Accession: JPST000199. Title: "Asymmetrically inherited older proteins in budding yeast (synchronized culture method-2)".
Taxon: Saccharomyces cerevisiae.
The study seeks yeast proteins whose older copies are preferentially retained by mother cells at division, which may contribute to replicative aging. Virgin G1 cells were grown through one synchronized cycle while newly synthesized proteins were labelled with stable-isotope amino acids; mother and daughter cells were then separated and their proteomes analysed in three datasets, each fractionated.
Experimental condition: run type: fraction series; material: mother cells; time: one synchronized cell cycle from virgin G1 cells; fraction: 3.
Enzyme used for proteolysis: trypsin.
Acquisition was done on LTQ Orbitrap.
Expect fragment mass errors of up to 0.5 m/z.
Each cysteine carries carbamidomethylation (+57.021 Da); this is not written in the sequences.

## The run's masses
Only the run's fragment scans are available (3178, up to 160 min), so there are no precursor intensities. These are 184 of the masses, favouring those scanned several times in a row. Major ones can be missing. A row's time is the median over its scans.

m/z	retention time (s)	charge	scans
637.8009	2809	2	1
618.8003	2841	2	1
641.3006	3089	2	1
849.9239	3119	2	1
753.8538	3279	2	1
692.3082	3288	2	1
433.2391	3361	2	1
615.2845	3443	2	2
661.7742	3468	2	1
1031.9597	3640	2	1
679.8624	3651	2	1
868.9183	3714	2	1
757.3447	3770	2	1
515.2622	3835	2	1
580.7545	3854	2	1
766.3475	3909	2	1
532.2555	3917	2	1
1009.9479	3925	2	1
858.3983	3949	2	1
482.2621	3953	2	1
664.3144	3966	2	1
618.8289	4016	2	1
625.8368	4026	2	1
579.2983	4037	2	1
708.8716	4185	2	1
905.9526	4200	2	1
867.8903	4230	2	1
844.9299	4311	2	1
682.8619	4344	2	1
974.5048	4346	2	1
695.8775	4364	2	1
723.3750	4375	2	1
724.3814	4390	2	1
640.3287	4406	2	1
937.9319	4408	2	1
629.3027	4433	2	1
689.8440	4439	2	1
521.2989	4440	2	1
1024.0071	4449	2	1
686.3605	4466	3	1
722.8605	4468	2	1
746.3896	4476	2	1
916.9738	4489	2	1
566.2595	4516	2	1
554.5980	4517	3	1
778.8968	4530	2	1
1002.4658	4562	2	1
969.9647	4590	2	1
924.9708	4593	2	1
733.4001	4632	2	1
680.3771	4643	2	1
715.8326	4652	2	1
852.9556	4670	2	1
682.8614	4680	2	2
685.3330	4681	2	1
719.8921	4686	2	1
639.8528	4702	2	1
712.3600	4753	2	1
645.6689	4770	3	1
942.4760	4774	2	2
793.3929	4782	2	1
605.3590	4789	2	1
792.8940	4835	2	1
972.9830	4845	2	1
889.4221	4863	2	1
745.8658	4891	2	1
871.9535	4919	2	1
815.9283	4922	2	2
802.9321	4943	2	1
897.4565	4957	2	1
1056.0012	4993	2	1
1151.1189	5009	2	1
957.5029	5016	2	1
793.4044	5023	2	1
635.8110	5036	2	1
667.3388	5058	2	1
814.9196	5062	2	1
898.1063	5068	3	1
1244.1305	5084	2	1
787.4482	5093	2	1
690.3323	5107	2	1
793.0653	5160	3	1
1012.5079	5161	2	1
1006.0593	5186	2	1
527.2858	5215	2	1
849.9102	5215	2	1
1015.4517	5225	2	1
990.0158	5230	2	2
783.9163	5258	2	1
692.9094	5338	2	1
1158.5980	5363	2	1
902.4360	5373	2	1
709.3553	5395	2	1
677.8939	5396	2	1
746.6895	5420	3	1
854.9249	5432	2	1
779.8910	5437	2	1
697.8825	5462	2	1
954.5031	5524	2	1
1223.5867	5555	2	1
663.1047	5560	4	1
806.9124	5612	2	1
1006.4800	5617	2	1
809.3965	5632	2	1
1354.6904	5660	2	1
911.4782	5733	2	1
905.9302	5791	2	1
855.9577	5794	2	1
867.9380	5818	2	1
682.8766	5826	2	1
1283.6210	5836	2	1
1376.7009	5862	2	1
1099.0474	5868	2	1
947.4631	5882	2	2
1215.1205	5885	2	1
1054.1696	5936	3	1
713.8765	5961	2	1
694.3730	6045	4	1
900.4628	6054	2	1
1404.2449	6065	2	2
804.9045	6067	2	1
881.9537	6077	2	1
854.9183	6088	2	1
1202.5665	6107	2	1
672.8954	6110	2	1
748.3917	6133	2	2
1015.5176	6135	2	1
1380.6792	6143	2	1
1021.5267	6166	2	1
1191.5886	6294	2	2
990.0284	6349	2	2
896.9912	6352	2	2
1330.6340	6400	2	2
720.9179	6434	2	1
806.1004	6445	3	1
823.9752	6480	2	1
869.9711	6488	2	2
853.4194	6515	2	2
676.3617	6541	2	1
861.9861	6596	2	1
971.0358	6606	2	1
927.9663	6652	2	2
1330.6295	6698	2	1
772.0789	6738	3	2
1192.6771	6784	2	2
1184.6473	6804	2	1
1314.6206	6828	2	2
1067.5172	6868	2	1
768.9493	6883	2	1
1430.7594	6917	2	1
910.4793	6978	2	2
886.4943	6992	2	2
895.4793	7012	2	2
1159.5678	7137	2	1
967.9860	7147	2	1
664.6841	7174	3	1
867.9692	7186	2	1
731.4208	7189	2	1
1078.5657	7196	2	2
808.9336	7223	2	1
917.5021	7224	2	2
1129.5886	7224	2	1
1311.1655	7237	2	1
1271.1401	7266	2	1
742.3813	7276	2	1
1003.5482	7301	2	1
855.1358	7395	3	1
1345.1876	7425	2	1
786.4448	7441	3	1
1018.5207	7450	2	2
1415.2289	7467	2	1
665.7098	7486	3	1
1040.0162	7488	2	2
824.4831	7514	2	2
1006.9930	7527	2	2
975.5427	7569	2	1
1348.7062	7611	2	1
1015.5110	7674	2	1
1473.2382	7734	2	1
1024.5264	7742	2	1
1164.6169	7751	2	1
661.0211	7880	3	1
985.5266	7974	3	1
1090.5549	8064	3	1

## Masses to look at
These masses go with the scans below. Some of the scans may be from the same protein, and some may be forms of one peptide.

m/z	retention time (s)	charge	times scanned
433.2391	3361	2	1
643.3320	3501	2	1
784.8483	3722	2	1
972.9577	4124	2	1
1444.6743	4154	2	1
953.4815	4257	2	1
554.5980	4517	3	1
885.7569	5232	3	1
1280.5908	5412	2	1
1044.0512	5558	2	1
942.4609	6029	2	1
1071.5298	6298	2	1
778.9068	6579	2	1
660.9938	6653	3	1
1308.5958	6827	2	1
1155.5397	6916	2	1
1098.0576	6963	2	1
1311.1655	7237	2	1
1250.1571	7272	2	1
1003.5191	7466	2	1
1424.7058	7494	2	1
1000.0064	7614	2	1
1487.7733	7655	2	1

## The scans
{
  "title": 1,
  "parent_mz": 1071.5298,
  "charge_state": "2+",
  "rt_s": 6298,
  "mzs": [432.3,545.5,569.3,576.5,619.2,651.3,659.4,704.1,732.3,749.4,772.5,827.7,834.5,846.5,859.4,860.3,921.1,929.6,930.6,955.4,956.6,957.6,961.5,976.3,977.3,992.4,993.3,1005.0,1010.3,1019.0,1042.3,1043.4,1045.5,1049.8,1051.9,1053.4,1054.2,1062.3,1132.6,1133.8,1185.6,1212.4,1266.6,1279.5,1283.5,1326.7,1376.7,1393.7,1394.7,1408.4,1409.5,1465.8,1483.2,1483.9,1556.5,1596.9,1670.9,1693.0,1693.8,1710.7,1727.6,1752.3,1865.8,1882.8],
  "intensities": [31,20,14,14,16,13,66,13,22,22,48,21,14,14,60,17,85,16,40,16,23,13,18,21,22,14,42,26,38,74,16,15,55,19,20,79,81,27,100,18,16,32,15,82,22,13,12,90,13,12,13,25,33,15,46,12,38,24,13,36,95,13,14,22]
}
Assignments: 432.3: y4; 545.5: y5; 569.3: b6-NH3; 659.4: y6; 732.3: b7-NH3; 749.4: b7; 772.5: y7; 859.4: y8; 860.3: y8+i; 921.1: y17²⁺; 930.6: y9; 977.3: y18²⁺; 992.4: b9-H2O; 993.3: b9-NH3; 1010.3: b9; 1045.5: y10; 1062.3: prec-H2O²⁺; 1132.6: y11; 1133.8: y11+i; 1212.4: b11; 1266.6: b12-NH3; 1279.5: y12; 1283.5: b12; 1393.7: y13; 1394.7: y13+i; 1556.5: y14; 1670.9: y15; 1710.7: b16; 1727.6: y16; 1865.8: b18-NH3; 1882.8: b18
Proposed peptide: GMIIGNYNFSDASLNLGDLK
Confidence in the match: 0.99
Source protein: Multisubstrate pseudouridine synthase 7 (PUS7, Q08647)

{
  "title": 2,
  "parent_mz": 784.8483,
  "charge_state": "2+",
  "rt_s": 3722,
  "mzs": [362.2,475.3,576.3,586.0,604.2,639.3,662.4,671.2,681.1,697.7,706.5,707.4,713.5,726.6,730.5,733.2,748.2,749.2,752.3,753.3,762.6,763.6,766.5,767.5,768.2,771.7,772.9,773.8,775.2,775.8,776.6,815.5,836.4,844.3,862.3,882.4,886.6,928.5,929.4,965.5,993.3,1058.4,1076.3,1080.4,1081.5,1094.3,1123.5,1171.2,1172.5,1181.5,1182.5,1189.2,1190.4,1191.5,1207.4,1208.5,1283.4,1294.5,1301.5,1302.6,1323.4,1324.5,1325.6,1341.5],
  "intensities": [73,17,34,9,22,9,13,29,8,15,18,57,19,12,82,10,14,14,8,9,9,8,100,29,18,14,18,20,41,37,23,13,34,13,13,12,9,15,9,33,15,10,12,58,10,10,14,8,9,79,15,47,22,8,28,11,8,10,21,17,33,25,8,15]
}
Assignments: 362.2: y3; 475.3: y4; 576.3: y5; 604.2: b6; 707.4: y6; 733.2: b7; 775.8: prec-H2O²⁺; 836.4: y7; 844.3: b8-H2O; 862.3: b8; 965.5: y8; 993.3: b9; 1080.4: y9; 1081.5: y9+i; 1094.3: b10; 1181.5: y10; 1182.5: y10+i; 1207.4: b11; 1208.5: b11+i; 1294.5: b12; 1341.5: y11
Proposed peptide: VGACTDEEMTISQK
Confidence in the match: 0.99
Source protein: Exosome complex component RRP43 (RRP43, P25359)

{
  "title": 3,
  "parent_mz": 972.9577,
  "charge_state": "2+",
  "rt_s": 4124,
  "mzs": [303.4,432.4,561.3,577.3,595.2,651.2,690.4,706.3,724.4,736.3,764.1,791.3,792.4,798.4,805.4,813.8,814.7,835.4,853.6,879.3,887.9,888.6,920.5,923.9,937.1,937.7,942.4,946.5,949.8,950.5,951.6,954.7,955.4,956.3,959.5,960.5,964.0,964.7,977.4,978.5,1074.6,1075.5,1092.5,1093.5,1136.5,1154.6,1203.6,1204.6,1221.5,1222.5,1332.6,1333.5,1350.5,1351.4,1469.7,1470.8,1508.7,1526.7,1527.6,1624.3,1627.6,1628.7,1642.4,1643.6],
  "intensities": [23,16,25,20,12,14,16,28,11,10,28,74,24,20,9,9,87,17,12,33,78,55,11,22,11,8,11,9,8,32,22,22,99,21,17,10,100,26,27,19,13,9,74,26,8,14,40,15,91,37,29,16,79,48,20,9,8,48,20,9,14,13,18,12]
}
Assignments: -
Proposed peptide: unidentified

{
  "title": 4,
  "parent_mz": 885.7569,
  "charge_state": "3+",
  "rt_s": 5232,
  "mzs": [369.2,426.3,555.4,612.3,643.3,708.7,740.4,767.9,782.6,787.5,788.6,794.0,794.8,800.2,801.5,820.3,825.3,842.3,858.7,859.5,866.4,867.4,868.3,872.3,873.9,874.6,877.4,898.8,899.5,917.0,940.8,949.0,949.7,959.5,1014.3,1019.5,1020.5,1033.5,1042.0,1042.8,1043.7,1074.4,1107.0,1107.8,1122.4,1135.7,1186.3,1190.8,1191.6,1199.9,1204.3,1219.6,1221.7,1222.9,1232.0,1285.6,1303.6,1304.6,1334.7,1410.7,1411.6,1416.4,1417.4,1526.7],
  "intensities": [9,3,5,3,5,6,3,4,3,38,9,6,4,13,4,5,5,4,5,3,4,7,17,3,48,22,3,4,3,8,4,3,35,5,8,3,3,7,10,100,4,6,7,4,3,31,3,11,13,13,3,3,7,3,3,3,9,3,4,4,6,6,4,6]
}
Assignments: 369.2: b3-NH3; 426.3: b4-NH3; 612.3: b6-NH3; 740.4: b7-H2O; 767.9: y14²⁺; 787.5: y7; 788.6: y7+i; 800.2: y22³⁺; 842.3: b8-NH3; 858.7: y8; 949.7: y17²⁺; 959.5: y9; 1014.3: y18²⁺; 1042.8: y19²⁺; 1074.4: y10; 1107.0: y20²⁺; 1135.7: y21²⁺; 1190.8: y22-H2O²⁺; 1199.9: y22²⁺; 1221.7: y11; 1222.9: y11+i; 1303.6: b12-H2O; 1334.7: y12
Proposed peptide: QEQGEGETFDTVIFDTAPTGHTLR[Label:13C(6)]
Confidence in the match: 0.99
Source protein: ATPase GET3 (GET3, Q12154)

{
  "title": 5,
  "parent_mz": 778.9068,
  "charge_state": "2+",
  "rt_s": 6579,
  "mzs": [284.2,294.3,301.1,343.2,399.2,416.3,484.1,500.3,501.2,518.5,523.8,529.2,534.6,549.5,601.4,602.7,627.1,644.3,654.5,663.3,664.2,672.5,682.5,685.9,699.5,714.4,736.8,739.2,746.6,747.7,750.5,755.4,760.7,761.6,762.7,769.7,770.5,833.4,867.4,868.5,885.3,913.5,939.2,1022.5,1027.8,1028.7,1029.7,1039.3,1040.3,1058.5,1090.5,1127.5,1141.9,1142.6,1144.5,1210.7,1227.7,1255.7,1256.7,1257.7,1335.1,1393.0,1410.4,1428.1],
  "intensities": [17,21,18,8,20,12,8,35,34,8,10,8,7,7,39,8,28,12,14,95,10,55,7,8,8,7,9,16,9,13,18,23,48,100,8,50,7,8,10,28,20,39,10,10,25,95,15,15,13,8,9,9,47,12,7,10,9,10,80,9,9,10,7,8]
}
Assignments: 284.2: b2-NH3; 301.1: b2; 399.2: b3-NH3; 416.3: b3; 500.3: y4; 529.2: b4; 601.4: y5; 644.3: b5; 672.5: y6; 685.9: y12²⁺; 769.7: prec-H2O²⁺; 867.4: b7-H2O; 868.5: b7-NH3; 885.3: b7; 913.5: y8; 1028.7: y9; 1029.7: y9+i; 1127.5: b10-NH3; 1141.9: y10; 1144.5: b10; 1256.7: y11
Proposed peptide: WNDIDQIATSLFK[Label:13C(6)]
Confidence in the match: 0.99
Source protein: DNA primase small subunit (PRI1, P10363)

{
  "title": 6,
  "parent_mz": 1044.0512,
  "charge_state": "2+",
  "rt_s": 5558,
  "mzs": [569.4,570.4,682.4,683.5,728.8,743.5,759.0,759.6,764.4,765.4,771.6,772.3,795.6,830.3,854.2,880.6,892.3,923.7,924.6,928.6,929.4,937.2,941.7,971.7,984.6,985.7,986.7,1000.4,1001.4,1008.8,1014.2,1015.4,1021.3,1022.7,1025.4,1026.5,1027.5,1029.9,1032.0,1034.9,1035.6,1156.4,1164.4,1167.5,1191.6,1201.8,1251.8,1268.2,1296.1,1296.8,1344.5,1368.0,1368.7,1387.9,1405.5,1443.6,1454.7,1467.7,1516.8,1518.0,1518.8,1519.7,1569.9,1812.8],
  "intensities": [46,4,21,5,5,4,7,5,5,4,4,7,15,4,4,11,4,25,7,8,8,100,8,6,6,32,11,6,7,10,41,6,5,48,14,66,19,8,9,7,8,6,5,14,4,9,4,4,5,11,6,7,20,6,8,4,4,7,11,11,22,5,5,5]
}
Assignments: 569.4: y5; 570.4: y5+i; 682.4: y6; 683.5: y6+i; 759.0: y13²⁺; 795.6: y7; 880.6: y15²⁺; 892.3: a8; 923.7: y8; 924.6: y8+i; 937.2: y16²⁺; 985.7: y17-H2O²⁺; 1164.4: b10; 1167.5: y10; 1296.8: y11; 1405.5: b12; 1516.8: y13; 1518.8: b13; 1519.7: b13+i
Proposed peptide: VDLNEGYEEDKLLPLALR
Confidence in the match: 0.99
Source protein: Essential for maintenance of the cell wall protein 1 (EMW1, P42842)

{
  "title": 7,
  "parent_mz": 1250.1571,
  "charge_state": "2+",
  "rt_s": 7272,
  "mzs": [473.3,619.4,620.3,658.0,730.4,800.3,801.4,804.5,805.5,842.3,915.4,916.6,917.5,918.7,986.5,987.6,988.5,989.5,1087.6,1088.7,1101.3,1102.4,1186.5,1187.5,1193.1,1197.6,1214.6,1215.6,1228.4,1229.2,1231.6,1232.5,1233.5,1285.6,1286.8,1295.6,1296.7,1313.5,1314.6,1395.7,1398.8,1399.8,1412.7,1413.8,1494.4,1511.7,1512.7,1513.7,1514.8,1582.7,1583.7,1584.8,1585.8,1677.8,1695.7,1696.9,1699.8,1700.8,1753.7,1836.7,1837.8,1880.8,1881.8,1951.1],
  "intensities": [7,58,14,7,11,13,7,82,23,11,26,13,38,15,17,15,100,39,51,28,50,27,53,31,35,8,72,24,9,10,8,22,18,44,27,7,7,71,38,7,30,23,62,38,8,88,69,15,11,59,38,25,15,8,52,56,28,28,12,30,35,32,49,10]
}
Assignments: 619.4: y5; 620.3: y5+i; 730.4: y6-NH3; 800.3: b7; 801.4: b7+i; 804.5: y7; 805.5: y7+i; 915.4: b8; 917.5: y8; 918.7: y8+i; 986.5: b9; 988.5: y9; 989.5: y9+i; 1087.6: y10; 1088.7: y10+i; 1101.3: b10; 1102.4: b10+i; 1186.5: y11; 1187.5: y11+i; 1193.1: y22²⁺; 1214.6: b11; 1215.6: b11+i; 1285.6: y12; 1286.8: y12+i; 1295.6: b12-H2O; 1313.5: b12; 1314.6: b12+i; 1395.7: b13-NH3; 1398.8: y13; 1399.8: y13+i; 1412.7: b13; 1413.8: b13+i; 1511.7: b14; 1512.7: b14+i; 1582.7: b15; 1583.7: b15+i; 1677.8: b16-H2O; 1695.7: b16; 1696.9: b16+i; 1699.8: y16; 1700.8: y16+i; 1836.7: y17; 1837.8: y17+i; 1880.8: b18
Proposed peptide: DIASYLHDADIVVVAIGQPEFVK
Confidence in the match: 0.99
Source protein: C-1-tetrahydrofolate synthase, cytoplasmic (ADE3, P07245)

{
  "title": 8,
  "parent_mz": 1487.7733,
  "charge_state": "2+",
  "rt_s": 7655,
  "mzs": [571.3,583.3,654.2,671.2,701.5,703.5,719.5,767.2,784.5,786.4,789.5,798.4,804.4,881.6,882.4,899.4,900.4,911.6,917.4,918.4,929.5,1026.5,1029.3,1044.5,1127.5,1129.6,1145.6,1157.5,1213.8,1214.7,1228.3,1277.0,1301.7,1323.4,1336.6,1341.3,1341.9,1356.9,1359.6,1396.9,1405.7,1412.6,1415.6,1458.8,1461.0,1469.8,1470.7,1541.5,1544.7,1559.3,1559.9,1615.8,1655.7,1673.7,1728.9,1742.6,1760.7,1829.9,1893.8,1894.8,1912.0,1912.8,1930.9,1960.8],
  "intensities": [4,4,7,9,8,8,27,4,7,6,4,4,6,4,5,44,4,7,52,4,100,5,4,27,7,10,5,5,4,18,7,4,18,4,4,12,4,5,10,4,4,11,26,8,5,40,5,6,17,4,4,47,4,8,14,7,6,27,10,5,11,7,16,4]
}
Assignments: 571.3: b6-NH3; 703.5: b7; 719.5: y7; 786.4: b8-H2O; 804.4: b8; 899.4: b9-H2O; 911.6: y9-H2O; 917.4: b9; 918.4: b9+i; 929.5: y9; 1026.5: y10-H2O; 1044.5: y10; 1145.6: b11; 1157.5: y11; 1214.7: y12; 1301.7: y13; 1341.3: y26-H2O²⁺; 1359.6: b13; 1412.6: b14-H2O; 1415.6: y14; 1544.7: y15; 1615.8: y16; 1655.7: b16-H2O; 1673.7: b16; 1728.9: y17; 1760.7: b17; 1829.9: y18; 1930.9: b19; 1960.8: y19
Proposed peptide: GFAQALDTIPMTLAENSGLDPIGTLSTLK
Confidence in the match: 0.99
Source protein: T-complex protein 1 subunit epsilon (CCT5, P40413)

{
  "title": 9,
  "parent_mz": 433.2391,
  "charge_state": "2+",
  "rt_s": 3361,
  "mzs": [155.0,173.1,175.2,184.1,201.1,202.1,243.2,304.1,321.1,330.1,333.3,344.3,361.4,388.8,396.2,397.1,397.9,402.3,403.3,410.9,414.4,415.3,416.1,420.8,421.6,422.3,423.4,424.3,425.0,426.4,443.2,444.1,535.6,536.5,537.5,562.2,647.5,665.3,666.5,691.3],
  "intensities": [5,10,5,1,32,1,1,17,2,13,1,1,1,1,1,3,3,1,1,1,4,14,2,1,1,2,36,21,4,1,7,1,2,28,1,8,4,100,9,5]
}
Assignments: 173.1: a2; 201.1: b2; 330.1: b3; 415.3: a4; 423.4: y3; 443.2: b4; 444.1: b4+i; 536.5: y4; 537.5: y4+i; 647.5: y5-H2O; 665.3: y5; 666.5: y5+i
Proposed peptide: AEEILER[Label:13C(6)]
Confidence in the match: 0.98
Source protein: Large ribosomal subunit protein uL5A (RPL11A, P0C0W9) (or a close relative)

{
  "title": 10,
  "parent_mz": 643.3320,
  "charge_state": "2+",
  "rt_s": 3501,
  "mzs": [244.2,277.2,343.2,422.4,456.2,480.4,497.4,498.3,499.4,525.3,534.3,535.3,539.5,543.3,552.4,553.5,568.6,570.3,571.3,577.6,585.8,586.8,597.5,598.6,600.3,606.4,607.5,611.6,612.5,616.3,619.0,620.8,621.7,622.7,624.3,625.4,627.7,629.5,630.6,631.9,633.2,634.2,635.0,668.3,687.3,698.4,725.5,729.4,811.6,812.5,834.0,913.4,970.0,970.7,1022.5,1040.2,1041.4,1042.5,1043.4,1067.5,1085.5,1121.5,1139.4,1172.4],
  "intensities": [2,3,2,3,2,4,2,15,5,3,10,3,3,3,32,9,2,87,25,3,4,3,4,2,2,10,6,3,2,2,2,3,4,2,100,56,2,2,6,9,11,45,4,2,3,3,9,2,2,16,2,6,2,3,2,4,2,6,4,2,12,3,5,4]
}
Assignments: 456.2: b5-H2O; 534.3: y11-H2O²⁺; 539.5: y5; 600.3: b7-H2O; 634.2: prec-H2O²⁺; 668.3: y6; 725.5: y7; 812.5: y8; 913.4: y9; 1067.5: y11-H2O; 1085.5: y11
Proposed peptide: ISDGTSGESSLVK[Label:13C(6)]
Confidence in the match: 0.99
Source protein: Pro-apoptotic serine protease NMA111 (NMA111, P53920)

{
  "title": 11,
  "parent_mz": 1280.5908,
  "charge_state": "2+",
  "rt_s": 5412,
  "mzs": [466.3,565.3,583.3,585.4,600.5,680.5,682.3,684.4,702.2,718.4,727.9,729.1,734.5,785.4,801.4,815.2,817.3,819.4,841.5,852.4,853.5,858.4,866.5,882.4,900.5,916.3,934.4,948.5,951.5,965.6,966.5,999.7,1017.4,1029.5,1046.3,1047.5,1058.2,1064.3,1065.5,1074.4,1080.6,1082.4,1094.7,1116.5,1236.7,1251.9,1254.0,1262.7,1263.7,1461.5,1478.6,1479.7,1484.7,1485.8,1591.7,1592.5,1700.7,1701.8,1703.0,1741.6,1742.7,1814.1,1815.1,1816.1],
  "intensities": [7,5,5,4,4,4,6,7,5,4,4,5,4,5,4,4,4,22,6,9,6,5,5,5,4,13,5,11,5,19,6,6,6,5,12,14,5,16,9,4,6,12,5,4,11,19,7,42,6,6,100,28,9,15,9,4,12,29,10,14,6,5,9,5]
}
Assignments: 682.3: y13-H2O²⁺; 801.4: y8-H2O; 819.4: y8; 948.5: y9; 951.5: b9-H2O; 1029.5: y10-H2O; 1047.5: y10; 1082.4: b10; 1236.7: b12; 1478.6: y14; 1479.7: y14+i; 1485.8: a14; 1591.7: y15
Proposed peptide: STVSNEFGFIPGNYVEPENGSTSK
Confidence in the match: 0.90
Source protein: Actin cytoskeleton-regulatory complex protein SLA1 (SLA1, P32790)

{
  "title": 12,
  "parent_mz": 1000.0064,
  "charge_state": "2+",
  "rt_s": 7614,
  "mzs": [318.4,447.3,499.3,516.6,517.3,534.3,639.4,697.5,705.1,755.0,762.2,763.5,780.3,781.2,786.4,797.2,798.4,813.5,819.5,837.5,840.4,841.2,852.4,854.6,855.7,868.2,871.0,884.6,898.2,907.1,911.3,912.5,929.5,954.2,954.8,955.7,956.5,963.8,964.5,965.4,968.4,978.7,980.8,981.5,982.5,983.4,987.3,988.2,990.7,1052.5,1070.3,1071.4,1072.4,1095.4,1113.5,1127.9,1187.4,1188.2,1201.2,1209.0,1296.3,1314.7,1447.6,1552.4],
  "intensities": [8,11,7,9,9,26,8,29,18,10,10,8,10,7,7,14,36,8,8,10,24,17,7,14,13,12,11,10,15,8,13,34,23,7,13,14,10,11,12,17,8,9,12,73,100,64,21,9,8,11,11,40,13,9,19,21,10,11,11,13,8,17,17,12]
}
Assignments: 318.4: y3; 447.3: y4; 517.3: y5-NH3; 534.3: y5; 697.5: y6; 780.3: y7-H2O; 798.4: y7; 912.5: y8-NH3; 929.5: y8; 981.5: b10-H2O; 1113.5: y10
Proposed peptide: SSLADVLSILAMTYSENGK
Confidence in the match: 0.99
Source protein: 26S proteasome regulatory subunit RPN1 (RPN1, P38764)

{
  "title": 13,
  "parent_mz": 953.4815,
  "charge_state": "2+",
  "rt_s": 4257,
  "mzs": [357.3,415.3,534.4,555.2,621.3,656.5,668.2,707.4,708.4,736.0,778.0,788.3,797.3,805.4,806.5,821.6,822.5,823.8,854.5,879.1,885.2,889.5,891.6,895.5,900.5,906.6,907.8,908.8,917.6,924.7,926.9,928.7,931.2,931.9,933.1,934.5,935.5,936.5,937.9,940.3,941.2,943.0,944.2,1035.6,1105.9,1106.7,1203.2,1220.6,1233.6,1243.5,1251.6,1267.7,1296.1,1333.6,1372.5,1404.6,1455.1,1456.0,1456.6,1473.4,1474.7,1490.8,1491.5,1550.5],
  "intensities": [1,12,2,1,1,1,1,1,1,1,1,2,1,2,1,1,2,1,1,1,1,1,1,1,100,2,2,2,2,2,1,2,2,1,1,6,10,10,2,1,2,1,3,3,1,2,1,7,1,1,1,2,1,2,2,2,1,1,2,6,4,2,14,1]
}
Assignments: 936.5: y9; 1035.6: y10; 1220.6: y12; 1267.7: b13-H2O; 1333.6: y13; 1404.6: y14
Proposed peptide: EGSVEAINAVNNSSLPNGK[Label:13C(6)]
Confidence in the match: 0.90
Source protein: UBP3-associated protein BRE5 (BRE5, P53741)

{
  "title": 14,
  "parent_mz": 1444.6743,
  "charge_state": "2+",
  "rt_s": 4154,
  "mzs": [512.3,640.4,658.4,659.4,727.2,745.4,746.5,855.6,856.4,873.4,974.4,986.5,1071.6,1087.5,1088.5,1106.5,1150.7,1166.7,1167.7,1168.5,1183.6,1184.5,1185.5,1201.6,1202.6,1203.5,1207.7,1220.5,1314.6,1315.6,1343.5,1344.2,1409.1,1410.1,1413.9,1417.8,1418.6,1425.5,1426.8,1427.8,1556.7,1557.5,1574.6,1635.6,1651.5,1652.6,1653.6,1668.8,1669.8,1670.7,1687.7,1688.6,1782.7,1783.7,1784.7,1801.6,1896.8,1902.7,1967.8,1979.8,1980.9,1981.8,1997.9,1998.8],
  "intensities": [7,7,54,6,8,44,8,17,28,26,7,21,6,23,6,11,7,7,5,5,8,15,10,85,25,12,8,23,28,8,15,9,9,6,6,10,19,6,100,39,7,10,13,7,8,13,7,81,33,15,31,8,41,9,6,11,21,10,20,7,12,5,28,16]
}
Assignments: 640.4: y6-H2O; 658.4: y6; 659.4: y6+i; 745.4: y7; 746.5: y7+i; 856.4: y8-NH3; 873.4: y8; 974.4: b11-H2O; 986.5: y9; 1087.5: y10; 1106.5: b12; 1150.7: y22²⁺; 1183.6: y11-H2O; 1184.5: y11-NH3; 1185.5: y11-NH3+i; 1201.6: y11; 1202.6: y11+i; 1207.7: y23²⁺; 1220.5: b13; 1314.6: y12; 1315.6: y12+i; 1343.5: y26²⁺; 1556.7: b16-H2O; 1557.5: b16-NH3; 1574.6: b16; 1668.8: y15; 1669.8: y15+i; 1687.7: b17; 1688.6: b17+i; 1782.7: y16; 1783.7: y16+i; 1801.6: b18; 1896.8: y17; 1902.7: b19; 1967.8: y18; 1997.9: b20-H2O
Proposed peptide: TTSNANSSGTANNPQEINTIQSPGIEDK
Confidence in the match: 0.99
Source protein: Serine/threonine-protein kinase AKL1 (AKL1, P38080)

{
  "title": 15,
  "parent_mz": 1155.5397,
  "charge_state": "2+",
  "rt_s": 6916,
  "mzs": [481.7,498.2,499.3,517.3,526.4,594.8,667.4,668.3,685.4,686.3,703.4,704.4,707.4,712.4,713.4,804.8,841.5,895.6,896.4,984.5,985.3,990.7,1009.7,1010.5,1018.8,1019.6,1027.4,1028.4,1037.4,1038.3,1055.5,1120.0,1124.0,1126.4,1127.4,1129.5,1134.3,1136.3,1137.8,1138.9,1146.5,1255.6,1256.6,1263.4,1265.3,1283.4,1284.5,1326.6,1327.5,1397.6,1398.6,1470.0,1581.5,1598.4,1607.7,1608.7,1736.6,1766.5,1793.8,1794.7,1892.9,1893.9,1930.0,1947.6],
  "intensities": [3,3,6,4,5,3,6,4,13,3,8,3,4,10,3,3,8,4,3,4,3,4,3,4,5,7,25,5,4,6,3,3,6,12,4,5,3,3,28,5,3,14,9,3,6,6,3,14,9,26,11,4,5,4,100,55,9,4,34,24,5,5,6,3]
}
Assignments: 499.3: b5-H2O; 517.3: b5; 526.4: y4; 685.4: b7-H2O; 686.3: b7-H2O+i; 703.4: b7; 704.4: b7+i; 712.4: y5; 713.4: y5+i; 841.5: y6; 895.6: b9-H2O; 984.5: b10; 985.3: b10+i; 990.7: y17²⁺; 1027.4: y7; 1028.4: y7+i; 1037.4: b11-H2O; 1055.5: b11; 1126.4: y8; 1127.4: y8+i; 1146.5: prec-H2O²⁺; 1255.6: y9; 1256.6: y9+i; 1283.4: b13; 1284.5: b13+i; 1326.6: y10; 1327.5: y10+i; 1397.6: y11; 1398.6: y11+i; 1607.7: y13; 1608.7: y13+i; 1736.6: y14; 1793.8: y15; 1794.7: y15+i; 1892.9: y16; 1893.9: y16+i; 1930.0: b17-H2O
Proposed peptide: CLGSVGEPIAAEVWEWYSEK
Confidence in the match: 0.99
Source protein: Acetyl-coenzyme A synthetase 1 (ACS1, Q01574)

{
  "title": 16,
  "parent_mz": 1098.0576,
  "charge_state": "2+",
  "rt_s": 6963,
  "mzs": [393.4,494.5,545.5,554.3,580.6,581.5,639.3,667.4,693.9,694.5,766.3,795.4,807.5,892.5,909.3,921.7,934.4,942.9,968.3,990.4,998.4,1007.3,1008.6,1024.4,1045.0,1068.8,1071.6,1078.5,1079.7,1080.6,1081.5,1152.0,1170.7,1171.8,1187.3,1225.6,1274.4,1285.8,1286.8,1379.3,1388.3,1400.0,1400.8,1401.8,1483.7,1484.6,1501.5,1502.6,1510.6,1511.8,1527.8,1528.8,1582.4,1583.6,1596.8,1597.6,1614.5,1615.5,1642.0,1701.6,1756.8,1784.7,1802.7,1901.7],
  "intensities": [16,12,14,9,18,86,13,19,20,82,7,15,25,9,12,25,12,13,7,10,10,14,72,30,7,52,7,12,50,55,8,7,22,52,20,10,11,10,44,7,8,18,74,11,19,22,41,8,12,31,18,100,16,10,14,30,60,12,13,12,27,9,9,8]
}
Assignments: 393.4: y3; 494.5: y4; 554.3: b4; 581.5: y5; 639.3: a5; 667.4: b5; 694.5: y6; 795.4: b6; 807.5: y7; 892.5: b7-NH3; 909.3: b7; 921.7: y8; 1007.3: b8-NH3; 1008.6: y9; 1024.4: b8; 1171.8: y10; 1187.3: b9; 1274.4: b10; 1286.8: y11; 1400.8: y12; 1401.8: y12+i; 1483.7: b12-H2O; 1484.6: b12-NH3; 1501.5: b12; 1502.6: b12+i; 1511.8: y13-NH3; 1528.8: y13; 1596.8: b13-H2O; 1597.6: b13-NH3; 1614.5: b13; 1615.5: b13+i; 1642.0: y14; 1701.6: b14; 1756.8: y15; 1784.7: b15-H2O; 1802.7: b15; 1901.7: b16
Proposed peptide: YFQDIQNDYSNIISTVLR[Label:13C(6)]
Confidence in the match: 0.99
Source protein: Cytoplasmic tRNA 2-thiolation protein 2 (NCS2, P53923)

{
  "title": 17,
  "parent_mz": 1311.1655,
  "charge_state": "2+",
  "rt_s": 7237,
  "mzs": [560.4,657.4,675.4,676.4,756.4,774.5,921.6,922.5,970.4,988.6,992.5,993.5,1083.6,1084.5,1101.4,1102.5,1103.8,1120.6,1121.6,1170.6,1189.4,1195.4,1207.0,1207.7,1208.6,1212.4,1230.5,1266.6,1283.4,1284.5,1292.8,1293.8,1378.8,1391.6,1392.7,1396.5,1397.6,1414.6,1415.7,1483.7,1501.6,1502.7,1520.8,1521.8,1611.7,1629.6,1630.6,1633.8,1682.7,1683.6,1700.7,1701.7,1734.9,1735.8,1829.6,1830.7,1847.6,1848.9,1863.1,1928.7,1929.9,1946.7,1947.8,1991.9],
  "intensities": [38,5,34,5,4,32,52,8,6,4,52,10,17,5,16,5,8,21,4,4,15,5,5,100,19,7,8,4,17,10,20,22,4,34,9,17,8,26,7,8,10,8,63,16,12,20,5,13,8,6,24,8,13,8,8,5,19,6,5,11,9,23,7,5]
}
Assignments: 560.4: y5; 657.4: y6-H2O; 675.4: y6; 676.4: y6+i; 756.4: y7-H2O; 774.5: y7; 921.6: y8; 922.5: y8+i; 970.4: b9-H2O; 988.6: b9; 992.5: y9; 993.5: y9+i; 1083.6: b10-H2O; 1101.4: b10; 1120.6: y10; 1121.6: y10+i; 1189.4: y22²⁺ or y11-H2O; 1207.7: y11; 1208.6: y11+i; 1212.4: b11-H2O; 1230.5: b11; 1283.4: b12-H2O; 1284.5: b12-H2O+i; 1391.6: y13; 1392.7: y13+i; 1396.5: b13-H2O; 1414.6: b13; 1415.7: b13+i; 1483.7: b14-H2O; 1501.6: b14; 1502.7: b14+i; 1520.8: y14; 1521.8: y14+i; 1611.7: b15-H2O; 1629.6: b15; 1630.6: b15+i; 1633.8: y15; 1682.7: b16-H2O; 1683.6: b16-H2O+i; 1700.7: b16; 1701.7: b16+i; 1734.9: y16; 1735.8: y16+i; 1863.1: y17; 1928.7: b18-H2O; 1929.9: b18-H2O+i; 1991.9: y18
Proposed peptide: MLGLSQEQTIEALSQAFVDGQSLR
Confidence in the match: 0.99
Source protein: Probable 2-methylcitrate dehydratase (PDH1, Q12428)

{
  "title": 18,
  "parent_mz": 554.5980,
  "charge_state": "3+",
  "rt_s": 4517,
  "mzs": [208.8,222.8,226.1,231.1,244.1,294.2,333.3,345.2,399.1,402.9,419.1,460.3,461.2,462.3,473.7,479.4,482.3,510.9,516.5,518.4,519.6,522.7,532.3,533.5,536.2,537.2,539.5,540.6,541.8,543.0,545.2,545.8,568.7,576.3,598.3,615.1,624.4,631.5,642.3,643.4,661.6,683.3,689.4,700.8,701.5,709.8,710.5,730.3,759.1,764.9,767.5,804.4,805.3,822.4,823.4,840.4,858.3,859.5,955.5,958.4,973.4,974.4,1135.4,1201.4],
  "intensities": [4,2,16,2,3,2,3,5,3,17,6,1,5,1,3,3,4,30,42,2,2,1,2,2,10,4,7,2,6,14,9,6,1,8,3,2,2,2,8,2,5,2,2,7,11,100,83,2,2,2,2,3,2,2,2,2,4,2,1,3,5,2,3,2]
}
Assignments: 226.1: b2-H2O; 231.1: y3²⁺; 244.1: b2; 333.3: y2; 345.2: y5²⁺; 402.9: y6²⁺; 461.2: y3; 462.3: y3+i; 510.9: y8²⁺; 516.5: y12³⁺; 576.3: y4; 642.3: b5; 643.4: b5+i; 689.4: y5; 700.8: y11-H2O²⁺; 701.5: y11-NH3²⁺; 709.8: y11²⁺; 764.9: y12-H2O²⁺; 804.4: y6; 805.3: y6+i; 858.3: b7; 859.5: b7+i; 973.4: b8; 974.4: b8+i; 1135.4: y9
Proposed peptide: DKPWDTDDIDKWK
Confidence in the match: 0.99
Source protein: KRR1 small subunit processome component (KRR1, P25586)

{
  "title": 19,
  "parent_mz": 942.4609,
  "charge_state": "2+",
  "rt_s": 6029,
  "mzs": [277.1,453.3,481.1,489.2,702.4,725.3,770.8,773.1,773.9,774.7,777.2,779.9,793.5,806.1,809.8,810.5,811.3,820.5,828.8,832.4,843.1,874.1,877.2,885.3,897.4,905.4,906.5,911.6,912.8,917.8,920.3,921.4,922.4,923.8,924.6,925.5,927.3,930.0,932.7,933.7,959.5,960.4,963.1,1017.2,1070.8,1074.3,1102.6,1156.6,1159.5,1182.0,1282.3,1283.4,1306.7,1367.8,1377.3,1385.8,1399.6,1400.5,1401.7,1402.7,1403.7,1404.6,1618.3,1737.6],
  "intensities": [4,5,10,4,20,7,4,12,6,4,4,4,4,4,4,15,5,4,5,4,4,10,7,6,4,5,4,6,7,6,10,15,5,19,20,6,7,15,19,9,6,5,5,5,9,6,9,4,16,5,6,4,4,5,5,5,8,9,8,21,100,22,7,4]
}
Assignments: 453.3: a4; 481.1: b4; 489.2: y4-H2O; 702.4: y12²⁺; 725.3: b6; 793.5: y7-NH3; 810.5: y7; 811.3: y7+i; 921.4: y8-H2O; 927.3: b8-H2O; 1074.3: b9; 1102.6: y9; 1159.5: y10; 1306.7: y11; 1403.7: y12; 1404.6: y12+i
Proposed peptide: FGFEPFGYESTDQILK[Label:13C(6)]
Confidence in the match: 0.90
Source protein: NAD(P)H-hydrate epimerase (NNR1, P40165)

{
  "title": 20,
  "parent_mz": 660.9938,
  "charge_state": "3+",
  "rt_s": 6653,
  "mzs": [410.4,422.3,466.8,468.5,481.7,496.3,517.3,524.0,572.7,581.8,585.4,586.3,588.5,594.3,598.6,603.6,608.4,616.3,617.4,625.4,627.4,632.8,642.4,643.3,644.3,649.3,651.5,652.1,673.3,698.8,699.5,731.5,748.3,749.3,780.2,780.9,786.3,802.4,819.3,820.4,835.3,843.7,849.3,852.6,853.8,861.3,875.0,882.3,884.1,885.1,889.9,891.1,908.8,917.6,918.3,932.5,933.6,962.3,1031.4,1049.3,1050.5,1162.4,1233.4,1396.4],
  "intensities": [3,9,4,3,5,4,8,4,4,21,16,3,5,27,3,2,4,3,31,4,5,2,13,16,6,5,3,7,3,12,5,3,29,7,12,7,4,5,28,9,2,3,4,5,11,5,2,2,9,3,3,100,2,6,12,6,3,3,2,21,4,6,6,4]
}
Assignments: 517.3: y5; 617.4: b11²⁺; 853.8: b16²⁺
Proposed peptide: KFLNTLSENADDDGVSVR as its M+1 isotope
Confidence in the match: 0.65
Source protein: Protein STU1 (STU1, P38198), if the peptide is right

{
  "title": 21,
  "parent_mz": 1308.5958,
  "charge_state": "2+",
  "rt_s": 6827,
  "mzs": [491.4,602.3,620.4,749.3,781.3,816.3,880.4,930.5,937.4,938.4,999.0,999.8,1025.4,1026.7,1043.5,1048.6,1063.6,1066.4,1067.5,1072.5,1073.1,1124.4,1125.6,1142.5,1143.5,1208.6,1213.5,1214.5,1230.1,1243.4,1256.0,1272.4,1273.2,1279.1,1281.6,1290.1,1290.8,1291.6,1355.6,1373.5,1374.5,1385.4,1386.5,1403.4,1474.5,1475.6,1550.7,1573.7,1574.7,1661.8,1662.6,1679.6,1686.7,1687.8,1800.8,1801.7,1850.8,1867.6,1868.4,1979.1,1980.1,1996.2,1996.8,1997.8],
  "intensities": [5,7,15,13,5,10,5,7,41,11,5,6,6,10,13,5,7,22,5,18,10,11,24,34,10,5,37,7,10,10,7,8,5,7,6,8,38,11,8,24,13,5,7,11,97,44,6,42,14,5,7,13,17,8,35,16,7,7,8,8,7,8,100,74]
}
Assignments: 620.4: y6 or b6; 749.3: y7; 816.3: b8; 880.4: y8; 930.5: b9; 937.4: y9; 938.4: y9+i; 999.0: y18²⁺; 1025.4: b10-H2O; 1043.5: b10; 1066.4: y10; 1067.5: y10+i; 1072.5: y19²⁺; 1124.4: b11-H2O; 1125.6: b11-NH3; 1142.5: b11; 1143.5: b11+i; 1213.5: y11; 1214.5: y11+i; 1355.6: y12-H2O; 1373.5: y12; 1374.5: y12+i; 1386.5: b13-NH3; 1474.5: y13; 1475.6: y13+i; 1550.7: b14; 1573.7: y14; 1574.7: y14+i; 1661.8: b15-H2O; 1662.6: b15-NH3; 1679.6: b15; 1686.7: y15; 1687.8: y15+i; 1800.8: y16; 1801.7: y16+i; 1850.8: b17-NH3; 1996.8: y18 or b18
Proposed peptide: ASGQEFPVNLVTCFEGMEESGSLK
Confidence in the match: 0.99
Source protein: Cys-Gly metallodipeptidase DUG1 (DUG1, P43616)

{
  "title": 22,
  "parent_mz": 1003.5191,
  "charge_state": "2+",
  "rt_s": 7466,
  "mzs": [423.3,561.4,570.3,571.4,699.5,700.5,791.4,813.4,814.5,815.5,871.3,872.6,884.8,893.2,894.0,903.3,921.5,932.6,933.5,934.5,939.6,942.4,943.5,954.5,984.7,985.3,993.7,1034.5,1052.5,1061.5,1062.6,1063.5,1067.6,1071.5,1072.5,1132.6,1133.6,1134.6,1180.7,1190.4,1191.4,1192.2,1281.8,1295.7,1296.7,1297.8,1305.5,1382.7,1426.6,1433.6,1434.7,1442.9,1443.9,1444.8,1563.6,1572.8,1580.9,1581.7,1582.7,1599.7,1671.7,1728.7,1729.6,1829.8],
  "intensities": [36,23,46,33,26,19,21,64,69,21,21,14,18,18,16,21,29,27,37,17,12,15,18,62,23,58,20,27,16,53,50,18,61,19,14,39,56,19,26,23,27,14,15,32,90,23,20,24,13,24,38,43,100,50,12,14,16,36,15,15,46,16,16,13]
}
Assignments: 791.4: y7; 921.5: b8-H2O; 939.6: b8; 954.5: y8; 1034.5: b9-H2O; 1052.5: b9; 1067.6: y9; 1180.7: y10; 1281.8: y11; 1382.7: y12; 1572.8: b13; 1671.7: b14
Proposed peptide: FSEFLTTLLYDEIVSTK
Confidence in the match: 0.99
Source protein: Malate synthase 1 (MLS1, P30952)

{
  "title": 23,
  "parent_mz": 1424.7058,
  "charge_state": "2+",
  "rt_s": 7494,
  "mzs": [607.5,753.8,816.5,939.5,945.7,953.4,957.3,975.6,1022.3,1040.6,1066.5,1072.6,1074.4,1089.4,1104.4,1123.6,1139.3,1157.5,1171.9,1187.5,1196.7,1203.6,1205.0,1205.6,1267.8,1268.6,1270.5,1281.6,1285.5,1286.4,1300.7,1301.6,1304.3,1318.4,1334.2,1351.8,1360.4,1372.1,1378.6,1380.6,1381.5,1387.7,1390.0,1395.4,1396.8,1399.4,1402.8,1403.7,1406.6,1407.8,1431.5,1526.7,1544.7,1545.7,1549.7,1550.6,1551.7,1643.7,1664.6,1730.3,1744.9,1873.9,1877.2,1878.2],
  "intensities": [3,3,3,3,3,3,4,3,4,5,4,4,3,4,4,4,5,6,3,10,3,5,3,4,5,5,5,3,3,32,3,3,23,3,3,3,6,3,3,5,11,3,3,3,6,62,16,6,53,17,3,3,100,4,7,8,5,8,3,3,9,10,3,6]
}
Assignments: 957.3: b8-H2O; 1089.4: y11; 1104.4: b9; 1187.5: b10-H2O; 1203.6: y12; 1205.6: b10; 1286.4: b11-H2O; 1304.3: b11; 1399.4: b12-H2O; 1431.5: y14; 1526.7: y15-H2O; 1544.7: y15; 1545.7: y15+i; 1643.7: y16; 1744.9: y17; 1873.9: y18
Proposed peptide: FVTEFFGFETVLPMNTGAEAVETALK
Confidence in the match: 0.90
Source protein: Ornithine aminotransferase (CAR2, P07991)

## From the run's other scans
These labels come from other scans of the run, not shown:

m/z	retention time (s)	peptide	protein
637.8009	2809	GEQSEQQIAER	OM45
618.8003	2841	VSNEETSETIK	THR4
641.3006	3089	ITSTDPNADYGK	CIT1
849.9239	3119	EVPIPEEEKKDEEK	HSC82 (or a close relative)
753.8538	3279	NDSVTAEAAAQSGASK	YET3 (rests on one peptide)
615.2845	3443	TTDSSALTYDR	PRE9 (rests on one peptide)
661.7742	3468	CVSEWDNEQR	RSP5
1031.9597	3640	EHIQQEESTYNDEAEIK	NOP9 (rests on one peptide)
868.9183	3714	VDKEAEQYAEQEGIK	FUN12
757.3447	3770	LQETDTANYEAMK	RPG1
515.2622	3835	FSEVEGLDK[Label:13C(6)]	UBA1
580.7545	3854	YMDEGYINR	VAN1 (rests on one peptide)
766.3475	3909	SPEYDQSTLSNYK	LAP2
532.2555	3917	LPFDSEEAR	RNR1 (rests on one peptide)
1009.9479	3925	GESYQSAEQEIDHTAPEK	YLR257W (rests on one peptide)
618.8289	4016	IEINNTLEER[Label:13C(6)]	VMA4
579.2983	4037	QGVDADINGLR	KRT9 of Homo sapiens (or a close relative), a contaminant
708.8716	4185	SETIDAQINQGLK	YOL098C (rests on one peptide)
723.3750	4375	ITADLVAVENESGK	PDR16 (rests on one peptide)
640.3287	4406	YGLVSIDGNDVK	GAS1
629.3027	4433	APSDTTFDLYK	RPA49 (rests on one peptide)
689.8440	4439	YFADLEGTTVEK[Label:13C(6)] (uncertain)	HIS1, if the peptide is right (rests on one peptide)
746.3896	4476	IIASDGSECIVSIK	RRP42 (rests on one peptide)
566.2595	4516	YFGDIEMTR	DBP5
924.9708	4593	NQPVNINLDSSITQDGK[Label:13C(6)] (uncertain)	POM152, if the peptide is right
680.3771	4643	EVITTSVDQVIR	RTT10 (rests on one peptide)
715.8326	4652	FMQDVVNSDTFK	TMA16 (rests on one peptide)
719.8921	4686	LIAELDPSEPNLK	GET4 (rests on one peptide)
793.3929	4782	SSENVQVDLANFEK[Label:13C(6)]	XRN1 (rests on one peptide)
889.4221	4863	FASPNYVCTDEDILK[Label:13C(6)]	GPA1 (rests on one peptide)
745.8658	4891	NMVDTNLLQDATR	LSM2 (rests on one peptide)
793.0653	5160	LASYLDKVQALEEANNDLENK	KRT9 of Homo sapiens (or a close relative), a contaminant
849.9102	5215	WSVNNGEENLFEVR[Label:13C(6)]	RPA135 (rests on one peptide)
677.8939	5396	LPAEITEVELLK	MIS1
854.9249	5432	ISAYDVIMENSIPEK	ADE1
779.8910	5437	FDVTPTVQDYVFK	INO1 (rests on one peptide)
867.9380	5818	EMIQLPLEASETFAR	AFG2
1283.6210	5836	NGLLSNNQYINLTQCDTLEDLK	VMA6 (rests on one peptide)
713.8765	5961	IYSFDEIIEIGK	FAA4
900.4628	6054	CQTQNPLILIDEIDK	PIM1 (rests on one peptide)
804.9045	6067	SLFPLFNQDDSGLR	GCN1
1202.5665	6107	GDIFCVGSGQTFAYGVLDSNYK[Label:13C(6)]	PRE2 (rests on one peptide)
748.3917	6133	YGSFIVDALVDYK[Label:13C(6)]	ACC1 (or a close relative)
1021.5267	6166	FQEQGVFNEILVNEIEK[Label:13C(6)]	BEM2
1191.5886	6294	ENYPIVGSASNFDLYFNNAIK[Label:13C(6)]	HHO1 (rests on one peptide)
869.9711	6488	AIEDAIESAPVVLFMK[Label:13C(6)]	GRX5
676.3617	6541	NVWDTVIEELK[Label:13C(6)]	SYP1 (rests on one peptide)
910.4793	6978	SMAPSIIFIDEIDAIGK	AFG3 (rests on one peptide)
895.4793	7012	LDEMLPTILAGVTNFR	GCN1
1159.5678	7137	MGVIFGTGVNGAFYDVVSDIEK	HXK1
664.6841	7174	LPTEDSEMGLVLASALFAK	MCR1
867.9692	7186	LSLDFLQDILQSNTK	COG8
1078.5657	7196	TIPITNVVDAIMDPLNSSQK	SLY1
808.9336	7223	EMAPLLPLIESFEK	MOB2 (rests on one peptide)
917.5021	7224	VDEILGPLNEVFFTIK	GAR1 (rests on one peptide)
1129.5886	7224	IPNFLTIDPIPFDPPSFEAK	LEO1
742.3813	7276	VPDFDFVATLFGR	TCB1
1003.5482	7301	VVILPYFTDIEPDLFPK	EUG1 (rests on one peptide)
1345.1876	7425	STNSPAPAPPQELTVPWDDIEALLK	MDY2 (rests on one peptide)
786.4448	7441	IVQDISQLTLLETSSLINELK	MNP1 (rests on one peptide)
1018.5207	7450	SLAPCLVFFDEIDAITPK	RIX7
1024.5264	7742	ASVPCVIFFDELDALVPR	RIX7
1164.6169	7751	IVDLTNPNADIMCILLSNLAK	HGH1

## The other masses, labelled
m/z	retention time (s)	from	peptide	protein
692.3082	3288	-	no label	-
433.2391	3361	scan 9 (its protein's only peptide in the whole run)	AEEILER[Label:13C(6)]	RPL11A (or a close relative) (rests on one peptide)
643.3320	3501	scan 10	ISDGTSGESSLVK[Label:13C(6)]	NMA111
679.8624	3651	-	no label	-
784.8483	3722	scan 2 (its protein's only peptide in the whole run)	VGACTDEEMTISQK	RRP43 (rests on one peptide)
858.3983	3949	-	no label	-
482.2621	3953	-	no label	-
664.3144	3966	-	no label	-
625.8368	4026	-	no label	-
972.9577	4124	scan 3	no label	-
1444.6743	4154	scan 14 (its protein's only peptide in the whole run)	TTSNANSSGTANNPQEINTIQSPGIEDK	AKL1 (rests on one peptide)
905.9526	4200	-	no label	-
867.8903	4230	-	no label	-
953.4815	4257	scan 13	EGSVEAINAVNNSSLPNGK[Label:13C(6)]	BRE5
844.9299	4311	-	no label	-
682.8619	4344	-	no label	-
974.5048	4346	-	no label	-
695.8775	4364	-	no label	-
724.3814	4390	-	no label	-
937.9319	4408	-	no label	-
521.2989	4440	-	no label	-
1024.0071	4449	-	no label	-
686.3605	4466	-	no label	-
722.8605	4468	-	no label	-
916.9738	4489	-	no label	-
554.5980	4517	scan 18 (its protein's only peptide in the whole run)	DKPWDTDDIDKWK	KRR1 (rests on one peptide)
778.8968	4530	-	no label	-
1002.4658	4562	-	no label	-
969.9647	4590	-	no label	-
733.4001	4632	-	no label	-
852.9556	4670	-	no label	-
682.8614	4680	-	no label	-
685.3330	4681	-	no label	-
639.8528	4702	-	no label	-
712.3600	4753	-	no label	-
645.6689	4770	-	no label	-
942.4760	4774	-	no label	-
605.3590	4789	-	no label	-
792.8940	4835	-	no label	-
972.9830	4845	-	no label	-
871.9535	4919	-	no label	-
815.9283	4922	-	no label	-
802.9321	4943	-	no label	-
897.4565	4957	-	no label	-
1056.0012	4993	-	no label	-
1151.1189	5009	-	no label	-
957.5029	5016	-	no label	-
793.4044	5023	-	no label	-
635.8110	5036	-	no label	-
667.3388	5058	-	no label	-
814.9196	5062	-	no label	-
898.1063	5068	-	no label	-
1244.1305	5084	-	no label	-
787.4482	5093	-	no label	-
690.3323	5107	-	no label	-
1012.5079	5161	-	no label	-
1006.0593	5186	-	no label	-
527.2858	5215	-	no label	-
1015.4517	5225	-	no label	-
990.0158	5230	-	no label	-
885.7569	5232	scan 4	QEQGEGETFDTVIFDTAPTGHTLR[Label:13C(6)]	GET3
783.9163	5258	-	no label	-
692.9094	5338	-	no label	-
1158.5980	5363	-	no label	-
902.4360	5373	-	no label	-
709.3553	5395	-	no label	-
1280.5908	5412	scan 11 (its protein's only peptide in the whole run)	STVSNEFGFIPGNYVEPENGSTSK	SLA1 (rests on one peptide)
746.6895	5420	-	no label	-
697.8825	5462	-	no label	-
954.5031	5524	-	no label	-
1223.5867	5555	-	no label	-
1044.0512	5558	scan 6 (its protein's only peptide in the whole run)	VDLNEGYEEDKLLPLALR	EMW1 (rests on one peptide)
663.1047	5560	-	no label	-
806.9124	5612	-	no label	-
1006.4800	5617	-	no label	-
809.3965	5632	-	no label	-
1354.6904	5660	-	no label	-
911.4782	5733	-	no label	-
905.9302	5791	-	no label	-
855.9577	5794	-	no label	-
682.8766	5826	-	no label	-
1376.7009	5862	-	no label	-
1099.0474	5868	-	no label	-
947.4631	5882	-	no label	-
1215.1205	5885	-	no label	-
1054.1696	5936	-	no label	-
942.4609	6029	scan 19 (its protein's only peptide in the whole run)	FGFEPFGYESTDQILK[Label:13C(6)]	NNR1 (rests on one peptide)
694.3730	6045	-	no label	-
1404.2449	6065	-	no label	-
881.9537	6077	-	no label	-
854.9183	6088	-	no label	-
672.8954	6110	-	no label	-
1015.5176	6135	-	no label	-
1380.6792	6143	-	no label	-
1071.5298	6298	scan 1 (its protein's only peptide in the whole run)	GMIIGNYNFSDASLNLGDLK	PUS7 (rests on one peptide)
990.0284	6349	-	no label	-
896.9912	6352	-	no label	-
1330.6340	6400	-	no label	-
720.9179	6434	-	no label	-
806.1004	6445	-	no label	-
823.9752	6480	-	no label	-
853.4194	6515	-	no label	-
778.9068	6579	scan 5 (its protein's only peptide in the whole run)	WNDIDQIATSLFK[Label:13C(6)]	PRI1 (rests on one peptide)
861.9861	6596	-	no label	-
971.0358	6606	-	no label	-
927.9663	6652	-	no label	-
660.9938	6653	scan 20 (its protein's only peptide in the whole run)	KFLNTLSENADDDGVSVR as its M+1 isotope (uncertain)	STU1, if the peptide is right (rests on one peptide)
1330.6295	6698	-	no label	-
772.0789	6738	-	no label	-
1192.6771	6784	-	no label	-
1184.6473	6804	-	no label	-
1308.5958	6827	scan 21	ASGQEFPVNLVTCFEGMEESGSLK	DUG1
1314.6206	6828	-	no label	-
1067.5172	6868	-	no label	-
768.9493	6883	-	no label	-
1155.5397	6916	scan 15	CLGSVGEPIAAEVWEWYSEK	ACS1
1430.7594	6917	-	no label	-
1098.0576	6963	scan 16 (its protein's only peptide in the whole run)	YFQDIQNDYSNIISTVLR[Label:13C(6)]	NCS2 (rests on one peptide)
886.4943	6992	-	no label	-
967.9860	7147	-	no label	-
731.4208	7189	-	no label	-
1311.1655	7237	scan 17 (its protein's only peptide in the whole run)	MLGLSQEQTIEALSQAFVDGQSLR	PDH1 (rests on one peptide)
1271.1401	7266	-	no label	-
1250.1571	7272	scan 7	DIASYLHDADIVVVAIGQPEFVK	ADE3
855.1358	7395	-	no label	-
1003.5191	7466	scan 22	FSEFLTTLLYDEIVSTK	MLS1
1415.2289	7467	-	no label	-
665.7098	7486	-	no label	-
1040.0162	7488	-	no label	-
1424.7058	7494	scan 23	FVTEFFGFETVLPMNTGAEAVETALK	CAR2
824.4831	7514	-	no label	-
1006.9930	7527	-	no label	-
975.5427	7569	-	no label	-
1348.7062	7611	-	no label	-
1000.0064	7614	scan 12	SSLADVLSILAMTYSENGK	RPN1
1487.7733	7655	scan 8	GFAQALDTIPMTLAENSGLDPIGTLSTLK	CCT5
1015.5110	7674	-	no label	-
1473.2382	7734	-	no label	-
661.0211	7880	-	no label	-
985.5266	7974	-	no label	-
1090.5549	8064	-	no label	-